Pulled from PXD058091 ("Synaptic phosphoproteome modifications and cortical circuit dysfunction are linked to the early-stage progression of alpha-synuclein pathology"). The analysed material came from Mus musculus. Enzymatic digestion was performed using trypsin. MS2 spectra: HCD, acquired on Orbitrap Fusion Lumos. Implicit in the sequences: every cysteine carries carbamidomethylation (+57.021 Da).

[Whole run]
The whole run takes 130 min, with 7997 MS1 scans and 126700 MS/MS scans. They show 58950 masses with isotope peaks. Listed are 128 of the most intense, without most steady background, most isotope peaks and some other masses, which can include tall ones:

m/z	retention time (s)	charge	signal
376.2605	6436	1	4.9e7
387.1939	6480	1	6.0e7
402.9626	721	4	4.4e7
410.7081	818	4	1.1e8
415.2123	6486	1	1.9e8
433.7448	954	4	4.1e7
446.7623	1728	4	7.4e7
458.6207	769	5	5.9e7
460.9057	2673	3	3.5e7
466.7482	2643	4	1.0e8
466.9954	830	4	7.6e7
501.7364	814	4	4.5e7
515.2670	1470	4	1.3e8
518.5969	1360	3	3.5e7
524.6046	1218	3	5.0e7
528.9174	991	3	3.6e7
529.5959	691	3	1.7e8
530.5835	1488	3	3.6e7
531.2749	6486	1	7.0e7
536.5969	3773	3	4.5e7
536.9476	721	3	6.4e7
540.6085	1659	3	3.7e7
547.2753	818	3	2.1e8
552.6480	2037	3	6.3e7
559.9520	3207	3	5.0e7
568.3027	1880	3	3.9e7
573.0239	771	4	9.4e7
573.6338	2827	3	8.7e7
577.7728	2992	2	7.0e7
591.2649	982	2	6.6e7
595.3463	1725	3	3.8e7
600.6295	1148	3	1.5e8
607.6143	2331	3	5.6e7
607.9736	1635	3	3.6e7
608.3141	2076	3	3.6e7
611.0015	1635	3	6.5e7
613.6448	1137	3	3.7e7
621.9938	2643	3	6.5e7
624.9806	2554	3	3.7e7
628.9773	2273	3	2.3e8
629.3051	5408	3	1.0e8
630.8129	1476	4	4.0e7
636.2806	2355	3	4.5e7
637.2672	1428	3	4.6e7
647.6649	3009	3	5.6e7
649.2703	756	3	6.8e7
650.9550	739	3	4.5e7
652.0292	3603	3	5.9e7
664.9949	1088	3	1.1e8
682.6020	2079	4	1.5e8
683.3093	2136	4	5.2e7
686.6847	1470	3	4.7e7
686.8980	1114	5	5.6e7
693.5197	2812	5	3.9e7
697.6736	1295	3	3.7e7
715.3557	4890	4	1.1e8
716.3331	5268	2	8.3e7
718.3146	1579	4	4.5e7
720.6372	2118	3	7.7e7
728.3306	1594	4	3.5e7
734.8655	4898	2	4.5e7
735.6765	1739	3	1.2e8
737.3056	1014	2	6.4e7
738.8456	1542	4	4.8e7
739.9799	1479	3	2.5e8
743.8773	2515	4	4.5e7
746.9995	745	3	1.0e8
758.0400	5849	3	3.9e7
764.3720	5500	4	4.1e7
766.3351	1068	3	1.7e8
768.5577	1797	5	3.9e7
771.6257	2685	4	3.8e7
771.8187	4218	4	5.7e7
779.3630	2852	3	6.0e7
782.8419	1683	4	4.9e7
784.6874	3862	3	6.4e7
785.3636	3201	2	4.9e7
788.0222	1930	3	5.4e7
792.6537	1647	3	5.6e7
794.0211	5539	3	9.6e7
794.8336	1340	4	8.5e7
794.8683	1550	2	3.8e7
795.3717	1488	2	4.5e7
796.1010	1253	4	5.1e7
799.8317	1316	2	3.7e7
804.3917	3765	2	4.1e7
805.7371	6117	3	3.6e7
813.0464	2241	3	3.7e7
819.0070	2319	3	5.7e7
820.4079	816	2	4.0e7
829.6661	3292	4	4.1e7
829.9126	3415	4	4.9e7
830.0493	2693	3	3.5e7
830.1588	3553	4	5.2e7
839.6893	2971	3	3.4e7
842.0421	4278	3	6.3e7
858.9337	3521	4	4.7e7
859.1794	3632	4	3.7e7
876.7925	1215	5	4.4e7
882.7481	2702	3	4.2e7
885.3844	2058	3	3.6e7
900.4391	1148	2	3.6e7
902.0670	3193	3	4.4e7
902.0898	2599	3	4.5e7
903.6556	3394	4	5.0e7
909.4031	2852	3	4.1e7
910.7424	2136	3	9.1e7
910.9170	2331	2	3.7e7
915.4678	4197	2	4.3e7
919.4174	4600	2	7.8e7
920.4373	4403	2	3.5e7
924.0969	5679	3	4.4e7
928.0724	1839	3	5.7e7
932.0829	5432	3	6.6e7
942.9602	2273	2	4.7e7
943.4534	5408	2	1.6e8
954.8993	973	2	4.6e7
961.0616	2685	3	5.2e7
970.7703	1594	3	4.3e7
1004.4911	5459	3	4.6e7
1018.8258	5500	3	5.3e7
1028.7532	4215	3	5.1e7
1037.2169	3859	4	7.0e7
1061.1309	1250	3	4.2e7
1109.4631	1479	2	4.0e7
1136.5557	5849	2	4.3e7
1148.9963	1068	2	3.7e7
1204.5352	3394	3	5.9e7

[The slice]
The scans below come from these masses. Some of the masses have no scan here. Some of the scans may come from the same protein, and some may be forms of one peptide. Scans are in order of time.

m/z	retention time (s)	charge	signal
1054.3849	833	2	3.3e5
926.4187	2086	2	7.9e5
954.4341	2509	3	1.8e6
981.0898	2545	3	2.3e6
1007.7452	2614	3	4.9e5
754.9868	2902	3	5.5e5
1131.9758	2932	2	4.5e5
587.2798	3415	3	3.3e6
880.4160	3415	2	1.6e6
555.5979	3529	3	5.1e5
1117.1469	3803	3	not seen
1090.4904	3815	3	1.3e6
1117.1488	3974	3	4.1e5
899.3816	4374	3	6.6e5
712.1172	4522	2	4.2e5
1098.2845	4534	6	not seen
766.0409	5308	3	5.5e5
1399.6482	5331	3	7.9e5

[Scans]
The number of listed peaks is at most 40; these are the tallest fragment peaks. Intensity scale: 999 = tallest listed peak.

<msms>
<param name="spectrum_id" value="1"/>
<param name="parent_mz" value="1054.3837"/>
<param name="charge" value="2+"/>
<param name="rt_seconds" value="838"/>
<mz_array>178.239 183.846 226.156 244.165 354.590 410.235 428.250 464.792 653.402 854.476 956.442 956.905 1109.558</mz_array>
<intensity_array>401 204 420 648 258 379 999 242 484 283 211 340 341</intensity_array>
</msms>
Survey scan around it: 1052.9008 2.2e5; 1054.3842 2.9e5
Assigned peaks: 428.250 y4, 244.165 y2, 653.402 y6, 226.156 y2-H2O, 410.235 y4-H2O, 1109.558 y12-H3PO4, 854.476 y9
Candidates:
  AMGDEDS(ph)DES(ph)GGGSPKPSPK, probability 0.50
  AMGDEDS(ph)DESGGGS(ph)PKPSPK, probability 0.35
  none of these, probability 0.15
The peaks do not settle the modification site.
From: Disks large-associated protein 4 (Dlgap4, B1AZP2)

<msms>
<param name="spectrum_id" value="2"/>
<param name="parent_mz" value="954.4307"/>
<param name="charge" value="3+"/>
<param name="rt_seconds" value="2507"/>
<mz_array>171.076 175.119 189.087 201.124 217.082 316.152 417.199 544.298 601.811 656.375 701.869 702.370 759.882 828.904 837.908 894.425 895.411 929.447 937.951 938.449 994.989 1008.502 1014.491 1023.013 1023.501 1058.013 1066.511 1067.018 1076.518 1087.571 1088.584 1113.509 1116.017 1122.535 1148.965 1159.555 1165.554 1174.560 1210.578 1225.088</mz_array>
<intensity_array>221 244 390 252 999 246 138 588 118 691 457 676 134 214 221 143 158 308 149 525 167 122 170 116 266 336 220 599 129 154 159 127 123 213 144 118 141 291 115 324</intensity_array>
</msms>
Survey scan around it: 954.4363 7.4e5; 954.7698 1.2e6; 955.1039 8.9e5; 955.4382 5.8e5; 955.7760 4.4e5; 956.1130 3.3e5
Assigned peaks: 217.082 b2, 656.375 y6, 702.370 y13^2 isotope, 544.298 y10^2, 701.869 y13^2, 189.087 a2, 201.124 int. VT, 316.152 b3, 175.119 y1, 1066.511 y21-H3PO4^2, 937.951 y18-H3PO4^2, 894.425 y17-H3PO4^2, 417.199 b4, 601.811 y11^2
Candidates:
  SEVTSQSGLSNS(ph)SDSLDSSTRPPSVTR, probability 0.50
  SEVTSQSGLSNSS(ph)DSLDSSTRPPSVTR, probability 0.30
  SEVTSQSGLS(ph)NSSDSLDSSTRPPSVTR, probability 0.10
The peaks do not settle the modification site.
From: Disks large-associated protein 4 (Dlgap4, B1AZP2)

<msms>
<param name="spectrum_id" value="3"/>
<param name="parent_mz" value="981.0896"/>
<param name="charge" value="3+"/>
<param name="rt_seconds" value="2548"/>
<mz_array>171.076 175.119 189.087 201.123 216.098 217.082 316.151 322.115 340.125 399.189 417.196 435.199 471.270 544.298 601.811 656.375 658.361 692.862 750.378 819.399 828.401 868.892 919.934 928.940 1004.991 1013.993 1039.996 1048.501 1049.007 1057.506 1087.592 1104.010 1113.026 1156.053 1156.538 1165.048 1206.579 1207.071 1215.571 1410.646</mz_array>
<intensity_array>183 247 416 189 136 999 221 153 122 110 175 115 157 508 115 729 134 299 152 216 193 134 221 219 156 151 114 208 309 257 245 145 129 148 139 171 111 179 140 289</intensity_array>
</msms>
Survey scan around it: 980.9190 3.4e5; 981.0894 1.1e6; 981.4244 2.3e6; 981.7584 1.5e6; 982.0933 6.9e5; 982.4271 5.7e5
Assigned peaks: 217.082 b2, 656.375 y6, 544.298 y10^2, 189.087 a2, 692.862 y13-H3PO4^2, 175.119 y1, 1087.592 y10, 316.151 b3, 201.123 int. VT, 417.196 b4, 750.378 y14-H3PO4^2, 216.098 int. SQ, 658.361 y12^2, 601.811 y11^2, 399.189 b4-H2O
Candidates:
  SEVTSQS(ph)GLSNSSDS(ph)LDSSTRPPSVTR, probability 0.25
  SEVTSQSGLS(ph)NSSDS(ph)LDSSTRPPSVTR, probability 0.20
  SEVTSQSGLSNSS(ph)DS(ph)LDSSTRPPSVTR, probability 0.20
  SEVTSQSGLSNS(ph)SDS(ph)LDSSTRPPSVTR, probability 0.10
  none of these, probability 0.25
The peaks do not settle the modification site.
From: Disks large-associated protein 4 (Dlgap4, B1AZP2), if the peptide is right

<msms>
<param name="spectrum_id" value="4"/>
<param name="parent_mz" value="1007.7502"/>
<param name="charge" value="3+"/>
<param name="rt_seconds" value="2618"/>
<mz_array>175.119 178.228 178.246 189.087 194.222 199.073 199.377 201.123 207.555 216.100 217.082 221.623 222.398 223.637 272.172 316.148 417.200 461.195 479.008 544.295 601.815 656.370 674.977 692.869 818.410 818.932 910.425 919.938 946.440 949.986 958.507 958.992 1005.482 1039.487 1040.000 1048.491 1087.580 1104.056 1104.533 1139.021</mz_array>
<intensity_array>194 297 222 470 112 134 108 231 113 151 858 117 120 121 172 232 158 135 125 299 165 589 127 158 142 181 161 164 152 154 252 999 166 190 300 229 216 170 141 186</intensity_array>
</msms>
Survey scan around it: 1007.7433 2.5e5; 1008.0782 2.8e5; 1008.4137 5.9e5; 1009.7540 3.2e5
Assigned peaks: 217.082 b2, 656.370 y6, 189.087 a2, 544.295 y10^2, 316.148 b3, 1087.580 y10, 175.119 y1, 601.815 y11^2, 692.869 y13-H3PO4^2, 417.200 b4, 199.073 b2-H2O
Candidates:
  SEVTSQS(ph)GLS(ph)NSSDS(ph)LDSSTRPPSVTR, probability 0.20
  SEVTS(ph)QSGLS(ph)NSSDS(ph)LDSSTRPPSVTR, probability 0.15
  SEVTS(ph)QS(ph)GLSNSSDS(ph)LDSSTRPPSVTR, probability 0.15
  SEVTSQS(ph)GLS(ph)NSS(ph)DSLDSSTRPPSVTR, probability 0.05
  none of these, probability 0.45
The peaks do not settle the modification site.
From: Disks large-associated protein 4 (Dlgap4, B1AZP2), if the peptide is right

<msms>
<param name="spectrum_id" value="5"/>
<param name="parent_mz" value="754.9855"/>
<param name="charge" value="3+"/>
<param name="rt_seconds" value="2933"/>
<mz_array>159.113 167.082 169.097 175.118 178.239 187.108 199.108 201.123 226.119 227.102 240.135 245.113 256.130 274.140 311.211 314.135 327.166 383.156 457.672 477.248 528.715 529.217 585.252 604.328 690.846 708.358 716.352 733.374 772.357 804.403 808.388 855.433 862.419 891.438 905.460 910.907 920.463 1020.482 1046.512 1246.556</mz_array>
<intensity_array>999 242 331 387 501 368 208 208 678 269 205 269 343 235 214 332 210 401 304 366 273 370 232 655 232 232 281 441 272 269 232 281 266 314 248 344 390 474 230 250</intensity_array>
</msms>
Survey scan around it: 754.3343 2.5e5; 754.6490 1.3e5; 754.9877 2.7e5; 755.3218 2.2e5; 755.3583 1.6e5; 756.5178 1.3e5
Assigned peaks: 159.113 a2, 226.119 int. PQ, 604.328 y6, 1020.482 y10, 733.374 y7, 187.108 b2, 910.907 y17-H3PO4^2, 256.130 b3-H2O, 169.097 b2-H2O, 891.438 y9, 716.352 y7-NH3, 227.102 int. PE, 804.403 y8, 274.140 b3, 327.166 b4-H2O, 199.108 int. PE-CO
Candidates:
  SVSAPQIS(ph)S(ph)PEESAEGADTIK, probability 0.85
  none of these, probability 0.15
From: Protein FAM135B (Fam135b, Q9DAI6)

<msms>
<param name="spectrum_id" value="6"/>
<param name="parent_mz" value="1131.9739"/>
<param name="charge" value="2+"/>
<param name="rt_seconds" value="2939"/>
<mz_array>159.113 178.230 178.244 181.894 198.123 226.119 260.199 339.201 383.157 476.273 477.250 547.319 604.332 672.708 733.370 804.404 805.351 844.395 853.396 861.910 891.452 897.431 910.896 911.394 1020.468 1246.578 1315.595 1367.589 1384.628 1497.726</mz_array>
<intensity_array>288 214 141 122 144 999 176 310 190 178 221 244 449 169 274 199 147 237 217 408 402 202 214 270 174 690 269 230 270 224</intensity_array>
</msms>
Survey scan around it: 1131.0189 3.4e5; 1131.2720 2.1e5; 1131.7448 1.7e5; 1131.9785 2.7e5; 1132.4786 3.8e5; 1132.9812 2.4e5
Assigned peaks: 226.119 int. PQ, 1246.578 y12, 604.332 y6, 891.452 y9, 339.201 int. PQI, 159.113 a2, 733.370 y7, 911.394 y17-H3PO4^2 isotope, 1315.595 y13-H3PO4, 547.319 y5, 910.896 y17-H3PO4^2, 804.404 y8, 476.273 y4, 260.199 y2, 1020.468 y10, 198.123 int. PQ-CO
Candidates:
  SVSAPQIS(ph)S(ph)PEESAEGADTIK, probability 0.35
  SVS(ph)APQISS(ph)PEESAEGADTIK, probability 0.30
  S(ph)VSAPQISS(ph)PEESAEGADTIK, probability 0.25
The peaks do not settle the modification site.
From: Protein FAM135B (Fam135b, Q9DAI6)

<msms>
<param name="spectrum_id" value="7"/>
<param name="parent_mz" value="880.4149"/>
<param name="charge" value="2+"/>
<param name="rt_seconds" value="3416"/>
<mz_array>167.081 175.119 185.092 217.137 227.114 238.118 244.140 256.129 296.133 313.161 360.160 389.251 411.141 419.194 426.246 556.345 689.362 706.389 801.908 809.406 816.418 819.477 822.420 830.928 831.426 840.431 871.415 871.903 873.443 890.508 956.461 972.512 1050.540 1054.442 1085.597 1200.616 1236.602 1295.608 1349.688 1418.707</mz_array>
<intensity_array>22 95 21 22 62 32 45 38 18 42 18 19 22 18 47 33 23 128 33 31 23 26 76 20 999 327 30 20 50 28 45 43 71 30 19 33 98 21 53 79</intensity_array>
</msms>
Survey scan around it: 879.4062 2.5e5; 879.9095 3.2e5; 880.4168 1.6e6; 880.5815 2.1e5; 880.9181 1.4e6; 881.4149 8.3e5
Assigned peaks: 831.426 parent-H3PO4^2, 706.389 y6, 1236.602 y11, 175.119 y1, 1418.707 y13-H3PO4, 1050.540 y9, 227.114 b2-NH3, 1349.688 y12, 426.246 b4-H3PO4, 956.461 b9-H3PO4, 244.140 b2, 313.161 b3-H3PO4, 256.129 int. PSA, 238.118 int. PSA-H2O, 1054.442 b9, 871.415 parent-H2O^2, 890.508 y8, 819.477 y7, 689.362 y6-NH3, 167.081 int. PS-H2O, 411.141 b3, 185.092 int. PS, 871.903 parent-NH3^2, 419.194 int. PSAY
Candidates:
  SRS(ph)IGECALPSAYIR, probability 0.99
From: Garnl1 protein (Ralgapa1, B7ZNA3)

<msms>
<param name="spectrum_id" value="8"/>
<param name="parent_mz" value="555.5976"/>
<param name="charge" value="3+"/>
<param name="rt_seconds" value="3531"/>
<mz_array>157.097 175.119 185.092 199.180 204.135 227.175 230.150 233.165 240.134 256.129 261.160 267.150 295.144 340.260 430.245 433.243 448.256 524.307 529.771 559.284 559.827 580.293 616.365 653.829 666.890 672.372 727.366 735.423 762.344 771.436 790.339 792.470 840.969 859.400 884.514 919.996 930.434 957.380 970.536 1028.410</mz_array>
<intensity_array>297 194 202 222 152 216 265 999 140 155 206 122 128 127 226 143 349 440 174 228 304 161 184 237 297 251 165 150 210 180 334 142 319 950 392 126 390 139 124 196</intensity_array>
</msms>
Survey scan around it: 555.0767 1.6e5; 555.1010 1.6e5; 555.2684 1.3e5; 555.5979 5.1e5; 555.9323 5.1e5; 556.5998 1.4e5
Assigned peaks: 233.165 a2, 859.400 y9-H3PO4, 930.434 y10-H3PO4, 448.256 int. FTKA, 230.150 int. TK, 653.829 y13-H3PO4^2, 762.344 y8-H3PO4, 261.160 b2, 1028.410 y10, 529.771 y11-H3PO4^2, 727.366 y14-H3PO4^2, 580.293 y12-H3PO4^2, 204.135 y2, 433.243 y5, 957.380 y9, 295.144 int. FF, 267.150 int. FF-CO
Candidates:
  LFFTKAPS(ph)MEGTAGK, probability 0.98
From: Disks large-associated protein 4 (Dlgap4, B1AZP2)

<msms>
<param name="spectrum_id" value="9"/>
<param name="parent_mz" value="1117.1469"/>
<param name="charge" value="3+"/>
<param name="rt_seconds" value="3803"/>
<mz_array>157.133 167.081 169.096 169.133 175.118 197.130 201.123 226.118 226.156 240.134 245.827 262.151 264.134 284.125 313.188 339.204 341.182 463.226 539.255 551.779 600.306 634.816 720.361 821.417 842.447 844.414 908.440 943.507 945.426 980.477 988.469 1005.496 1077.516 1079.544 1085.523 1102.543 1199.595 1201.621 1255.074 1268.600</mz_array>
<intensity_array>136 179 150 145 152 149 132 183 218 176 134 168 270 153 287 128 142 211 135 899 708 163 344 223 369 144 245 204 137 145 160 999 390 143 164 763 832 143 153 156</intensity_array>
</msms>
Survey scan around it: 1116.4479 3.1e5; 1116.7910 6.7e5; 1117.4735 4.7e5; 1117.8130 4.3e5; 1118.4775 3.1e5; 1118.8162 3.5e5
Assigned peaks: 1005.496 y10, 551.779 y11^2, 1199.595 y12, 1102.543 y11, 600.306 y12^2, 720.361 y7, 313.188 b3, 908.440 y9, 821.417 y8, 463.226 y4, 262.151 y2, 1085.523 y11-NH3, 634.816 y13-H3PO4^2, 988.469 y10-NH3, 1268.600 y13-H3PO4, 175.118 y1, 157.133 a2, 201.123 int. SL
Candidates:
  AIQAGCS(ph)QEEDSVSLQSLS(ph)PPPSTGSLSNSR, probability 0.25
  AIQAGCSQEEDSVSLQS(ph)LS(ph)PPPSTGSLSNSR, probability 0.20
  AIQAGCSQEEDSVS(ph)LQSLS(ph)PPPSTGSLSNSR, probability 0.15
  AIQAGCSQEEDS(ph)VSLQSLS(ph)PPPSTGSLSNSR, probability 0.15
  none of these, probability 0.25
The peaks do not settle the modification site.
From: Disks large-associated protein 4 (Dlgap4, B1AZP2), if the peptide is right

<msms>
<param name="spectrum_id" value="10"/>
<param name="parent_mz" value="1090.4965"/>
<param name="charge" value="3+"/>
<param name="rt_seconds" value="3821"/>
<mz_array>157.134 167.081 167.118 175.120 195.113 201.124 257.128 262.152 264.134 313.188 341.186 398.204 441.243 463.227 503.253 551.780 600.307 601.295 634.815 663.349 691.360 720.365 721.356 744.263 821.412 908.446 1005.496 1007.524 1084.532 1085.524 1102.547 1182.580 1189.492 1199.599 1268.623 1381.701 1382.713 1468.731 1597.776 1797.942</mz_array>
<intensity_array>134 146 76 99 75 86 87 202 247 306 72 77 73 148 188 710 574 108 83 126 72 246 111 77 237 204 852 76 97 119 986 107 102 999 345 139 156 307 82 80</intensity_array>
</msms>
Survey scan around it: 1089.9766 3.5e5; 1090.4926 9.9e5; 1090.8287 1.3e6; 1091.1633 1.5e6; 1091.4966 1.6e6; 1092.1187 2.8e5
Assigned peaks: 1199.599 y12, 1102.547 y11, 1005.496 y10, 551.780 y11^2, 600.307 y12^2, 1268.623 y13-H3PO4, 1468.731 y15-H3PO4, 313.188 b3, 720.365 y7, 821.412 y8, 908.446 y9, 262.152 y2, 503.253 y10^2, 1382.713 y14-H3PO4 isotope, 463.227 y4, 1381.701 y14-H3PO4, 157.134 a2, 663.349 y6, 1085.524 y11-NH3, 1182.580 y12-NH3, 1189.492 b11, 175.120 y1, 1084.532 y11-H2O, 201.124 int. SL, 634.815 y13-H3PO4^2, 167.118 b2-H2O, 195.113 int. PP, 441.243 b5, 691.360 y14-H3PO4^2
Candidates:
  AIQAGCSQEEDSVSLQSLS(ph)PPPSTGSLSNSR, probability 0.99
From: Disks large-associated protein 4 (Dlgap4, B1AZP2)

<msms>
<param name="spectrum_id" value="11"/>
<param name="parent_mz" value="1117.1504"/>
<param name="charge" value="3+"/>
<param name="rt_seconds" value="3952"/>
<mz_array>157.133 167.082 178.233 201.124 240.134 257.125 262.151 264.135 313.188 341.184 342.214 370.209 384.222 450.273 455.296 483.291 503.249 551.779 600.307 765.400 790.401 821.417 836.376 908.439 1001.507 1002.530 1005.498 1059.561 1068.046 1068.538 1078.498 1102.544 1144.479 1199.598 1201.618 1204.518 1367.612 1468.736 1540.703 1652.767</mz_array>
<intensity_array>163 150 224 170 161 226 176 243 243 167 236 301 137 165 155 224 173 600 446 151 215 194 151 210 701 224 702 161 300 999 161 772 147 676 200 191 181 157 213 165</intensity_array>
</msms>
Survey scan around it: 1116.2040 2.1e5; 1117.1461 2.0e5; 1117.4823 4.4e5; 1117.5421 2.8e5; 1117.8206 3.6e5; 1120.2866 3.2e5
Assigned peaks: 1102.544 y11, 1005.498 y10, 1199.598 y12, 551.779 y11^2, 600.307 y12^2, 370.209 int. IQAG, 313.188 b3, 257.125 int. QAG, 908.439 y9, 821.417 y8, 262.151 y2, 503.249 y10^2, 201.124 int. SL, 157.133 a2, 1468.736 y15-H3PO4, 384.222 b4
Candidates:
  AIQAGCS(ph)QEEDSVSLQSLS(ph)PPPSTGSLSNSR, probability 0.25
  AIQAGCS(ph)QEEDSVSLQS(ph)LSPPPSTGSLSNSR, probability 0.15
  AIQAGCSQEEDS(ph)VSLQSLS(ph)PPPSTGSLSNSR, probability 0.15
  AIQAGCSQEEDSVS(ph)LQSLS(ph)PPPSTGSLSNSR, probability 0.10
  none of these, probability 0.35
The peaks do not settle the modification site.
From: Disks large-associated protein 4 (Dlgap4, B1AZP2), if the peptide is right

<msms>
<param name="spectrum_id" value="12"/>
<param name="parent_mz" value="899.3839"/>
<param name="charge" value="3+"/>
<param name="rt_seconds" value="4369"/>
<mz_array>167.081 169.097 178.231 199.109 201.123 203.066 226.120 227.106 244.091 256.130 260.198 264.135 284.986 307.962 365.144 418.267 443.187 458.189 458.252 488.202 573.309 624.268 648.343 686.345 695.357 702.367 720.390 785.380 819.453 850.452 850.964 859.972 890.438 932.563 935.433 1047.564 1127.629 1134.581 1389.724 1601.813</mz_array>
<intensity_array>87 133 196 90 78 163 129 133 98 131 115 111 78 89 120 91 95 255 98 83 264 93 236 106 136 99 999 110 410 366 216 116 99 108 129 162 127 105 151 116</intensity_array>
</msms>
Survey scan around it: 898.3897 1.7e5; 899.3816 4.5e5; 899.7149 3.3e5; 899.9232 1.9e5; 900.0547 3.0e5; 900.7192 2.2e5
Assigned peaks: 720.390 y8, 819.453 y9, 458.189 int. PGTSD, 203.066 b2, 1047.564 y11, 1389.724 y15, 695.357 y15^2, 256.130 int. PGT, 935.433 y19^2, 260.198 y2, 1134.581 y12, 702.367 y8-H2O, 458.252 y10-NH3^2, 418.267 y4, 488.202 b5, 201.123 y4-NH3^2
Candidates:
  SDDGLS(ph)TASS(ph)PEPGTSDLVGSASSALK, probability 0.50
  SDDGLST(ph)ASS(ph)PEPGTSDLVGSASSALK, probability 0.20
  SDDGLSTAS(ph)S(ph)PEPGTSDLVGSASSALK, probability 0.10
  SDDGLS(ph)TAS(ph)SPEPGTSDLVGSASSALK, probability 0.05
  none of these, probability 0.15
The peaks do not settle the modification site.
From: BCL11 transcription factor A (Bcl11a, Q9QYE3)

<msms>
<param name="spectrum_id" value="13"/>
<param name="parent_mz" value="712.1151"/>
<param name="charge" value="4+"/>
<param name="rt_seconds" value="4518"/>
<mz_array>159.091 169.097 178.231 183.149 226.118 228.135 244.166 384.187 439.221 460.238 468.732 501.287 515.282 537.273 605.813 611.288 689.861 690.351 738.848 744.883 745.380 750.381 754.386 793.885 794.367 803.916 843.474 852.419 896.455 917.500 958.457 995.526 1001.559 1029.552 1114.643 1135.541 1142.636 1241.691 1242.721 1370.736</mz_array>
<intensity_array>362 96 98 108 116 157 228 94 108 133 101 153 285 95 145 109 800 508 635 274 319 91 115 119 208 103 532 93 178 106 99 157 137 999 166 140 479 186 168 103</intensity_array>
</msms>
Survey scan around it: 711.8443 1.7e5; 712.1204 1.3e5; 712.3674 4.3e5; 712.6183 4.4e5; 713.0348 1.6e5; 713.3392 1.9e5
Assigned peaks: 1029.552 b8, 689.861 y15-H3PO4^2, 738.848 y15^2, 843.474 b7, 1142.636 b9, 159.091 imm(W), 515.282 b8^2, 244.166 y2, 794.367 y16-NH3^2, 896.455 y9-H3PO4, 1114.643 a9, 228.135 int. VQ, 995.526 y10-H3PO4, 605.813 y13-H3PO4^2, 1001.559 a8, 226.118 int. QP, 611.288 y12^2, 917.500 b17-H2O^2, 169.097 int. PA, 384.187 int. QPAS, 852.419 y17^2
Candidates:
  LIRPEYAWIVQPASGAVSDRPGAS(ph)PK, probability 0.80
  LIRPEYAWIVQPASGAVS(ph)DRPGASPK, probability 0.10
The peaks do not settle the modification site.
From: Nuclear pore complex protein Nup160 (Nup160, Q9Z0W3)

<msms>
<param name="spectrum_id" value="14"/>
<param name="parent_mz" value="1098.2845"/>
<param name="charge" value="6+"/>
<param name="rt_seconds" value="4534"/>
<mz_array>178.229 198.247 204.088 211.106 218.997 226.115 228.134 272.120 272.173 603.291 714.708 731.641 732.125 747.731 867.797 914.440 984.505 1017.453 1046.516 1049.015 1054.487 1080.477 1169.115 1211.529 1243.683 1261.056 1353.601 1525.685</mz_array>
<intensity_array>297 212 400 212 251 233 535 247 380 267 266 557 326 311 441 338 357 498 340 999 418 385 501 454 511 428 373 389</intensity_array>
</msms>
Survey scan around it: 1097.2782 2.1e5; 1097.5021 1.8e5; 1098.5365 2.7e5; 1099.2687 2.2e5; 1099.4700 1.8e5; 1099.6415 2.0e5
Assigned peaks: no assignments
Candidates: no reliable match

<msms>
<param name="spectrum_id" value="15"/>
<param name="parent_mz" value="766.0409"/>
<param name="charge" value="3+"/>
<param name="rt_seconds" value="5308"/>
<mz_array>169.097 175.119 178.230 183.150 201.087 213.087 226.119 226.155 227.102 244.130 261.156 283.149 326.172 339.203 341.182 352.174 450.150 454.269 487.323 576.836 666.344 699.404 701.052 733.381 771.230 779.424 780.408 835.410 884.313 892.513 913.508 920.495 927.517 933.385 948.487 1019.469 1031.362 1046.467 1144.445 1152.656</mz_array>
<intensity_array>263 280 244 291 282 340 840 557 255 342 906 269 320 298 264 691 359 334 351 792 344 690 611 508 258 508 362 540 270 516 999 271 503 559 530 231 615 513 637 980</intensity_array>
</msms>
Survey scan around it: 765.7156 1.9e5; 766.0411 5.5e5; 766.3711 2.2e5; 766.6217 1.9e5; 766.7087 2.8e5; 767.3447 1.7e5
Assigned peaks: 1152.656 y10, 261.156 y2, 576.836 y10^2, 699.404 y6, 1144.445 b10, 1031.362 b9, 933.385 b9-H3PO4, 226.155 int. PK, 1046.467 b10-H3PO4, 733.381 parent-H3PO4^3, 927.517 y8, 450.150 b4-H3PO4, 487.323 y4, 666.344 int. PKDLPD, 244.130 y2-NH3, 213.087 int. PD, 454.269 int. IPKD, 326.172 int. DLP, 884.313 b8-H2O, 283.149 b3-H3PO4, 341.182 int. PKD, 771.230 b7-H2O
Candidates:
  RGS(ph)S(ph)PGSLEIPKDLPDILNK, probability 0.90
From: Garnl1 protein (Ralgapa1, B7ZNA3)

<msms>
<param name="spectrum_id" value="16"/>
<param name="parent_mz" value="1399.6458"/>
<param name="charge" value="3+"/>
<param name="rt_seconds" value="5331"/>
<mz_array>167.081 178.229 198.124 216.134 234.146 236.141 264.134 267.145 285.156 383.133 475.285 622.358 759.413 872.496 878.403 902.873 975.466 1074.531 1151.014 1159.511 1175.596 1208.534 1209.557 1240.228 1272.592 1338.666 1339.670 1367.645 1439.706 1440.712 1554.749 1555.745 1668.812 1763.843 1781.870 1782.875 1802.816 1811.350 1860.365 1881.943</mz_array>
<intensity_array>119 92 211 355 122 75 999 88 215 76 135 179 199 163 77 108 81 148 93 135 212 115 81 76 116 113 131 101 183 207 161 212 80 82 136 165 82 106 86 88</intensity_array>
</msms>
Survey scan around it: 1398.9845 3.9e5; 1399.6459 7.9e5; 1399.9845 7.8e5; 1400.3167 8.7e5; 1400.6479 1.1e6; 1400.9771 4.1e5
Assigned peaks: 216.134 b2, 285.156 b3-H3PO4, 1555.745 y13 isotope, 1175.596 y10, 198.124 b2-H2O, 1440.712 y12 isotope, 759.413 y6, 1439.706 y12, 622.358 y5, 1782.875 y15 isotope, 872.496 y7, 1554.749 y13, 1781.870 y15, 475.285 y4, 1339.670 y11 isotope, 234.146 y2, 1208.534 b21^2, 1338.666 y11, 1763.843 y15-H2O, 383.133 b3
Candidates:
  SKS(ph)PPPPEEEAKDEEEDQTLVNLDTYTSDLHFQISK, probability 0.75
  S(ph)KSPPPPEEEAKDEEEDQTLVNLDTYTSDLHFQISK, probability 0.10
The peaks do not settle the modification site.
From: Heterogeneous nuclear ribonucleoprotein U-like protein 2 (Hnrnpul2, Q00PI9)

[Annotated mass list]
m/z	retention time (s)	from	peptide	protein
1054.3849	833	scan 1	AMGDEDS(ph)DES(ph)GGGSPKPSPK (site uncertain)	Dlgap4
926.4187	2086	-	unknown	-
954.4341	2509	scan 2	SEVTSQSGLSNS(ph)SDSLDSSTRPPSVTR (site uncertain)	Dlgap4
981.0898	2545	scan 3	SEVTSQS(ph)GLSNSSDS(ph)LDSSTRPPSVTR (only a guess)	Dlgap4, if the peptide is right
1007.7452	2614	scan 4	SEVTSQS(ph)GLS(ph)NSSDS(ph)LDSSTRPPSVTR (only a guess)	Dlgap4, if the peptide is right
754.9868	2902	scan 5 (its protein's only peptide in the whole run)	SVSAPQIS(ph)S(ph)PEESAEGADTIK	Fam135b (rests on one peptide)
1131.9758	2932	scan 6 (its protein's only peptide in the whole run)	SVSAPQIS(ph)S(ph)PEESAEGADTIK (site uncertain)	Fam135b (rests on one peptide)
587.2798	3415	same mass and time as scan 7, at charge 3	SRS(ph)IGECALPSAYIR	Ralgapa1
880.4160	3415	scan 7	SRS(ph)IGECALPSAYIR	Ralgapa1
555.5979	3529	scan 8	LFFTKAPS(ph)MEGTAGK	Dlgap4
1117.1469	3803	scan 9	AIQAGCS(ph)QEEDSVSLQSLS(ph)PPPSTGSLSNSR (only a guess)	Dlgap4, if the peptide is right
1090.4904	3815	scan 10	AIQAGCSQEEDSVSLQSLS(ph)PPPSTGSLSNSR	Dlgap4
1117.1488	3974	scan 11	AIQAGCS(ph)QEEDSVSLQSLS(ph)PPPSTGSLSNSR (only a guess)	Dlgap4, if the peptide is right
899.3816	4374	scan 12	SDDGLS(ph)TASS(ph)PEPGTSDLVGSASSALK (site uncertain)	Bcl11a
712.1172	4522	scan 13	LIRPEYAWIVQPASGAVSDRPGAS(ph)PK (site uncertain)	Nup160
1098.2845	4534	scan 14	unknown	-
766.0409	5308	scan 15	RGS(ph)S(ph)PGSLEIPKDLPDILNK	Ralgapa1
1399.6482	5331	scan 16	SKS(ph)PPPPEEEAKDEEEDQTLVNLDTYTSDLHFQISK (site uncertain)	Hnrnpul2

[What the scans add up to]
- Scans 1, 2, 8 and 10: 4 peptides of Disks large-associated protein 4 (Dlgap4, B1AZP2). These scans cover residues 149-163, 371-390, 516-546 and 597-623 of its 992 residues. Scans 3, 4, 9 and 11 may belong here too.
- Scans 7 and 15: 2 peptides of Garnl1 protein (Ralgapa1, B7ZNA3). These scans cover residues 758-772 and 904-923 of its 2082 residues.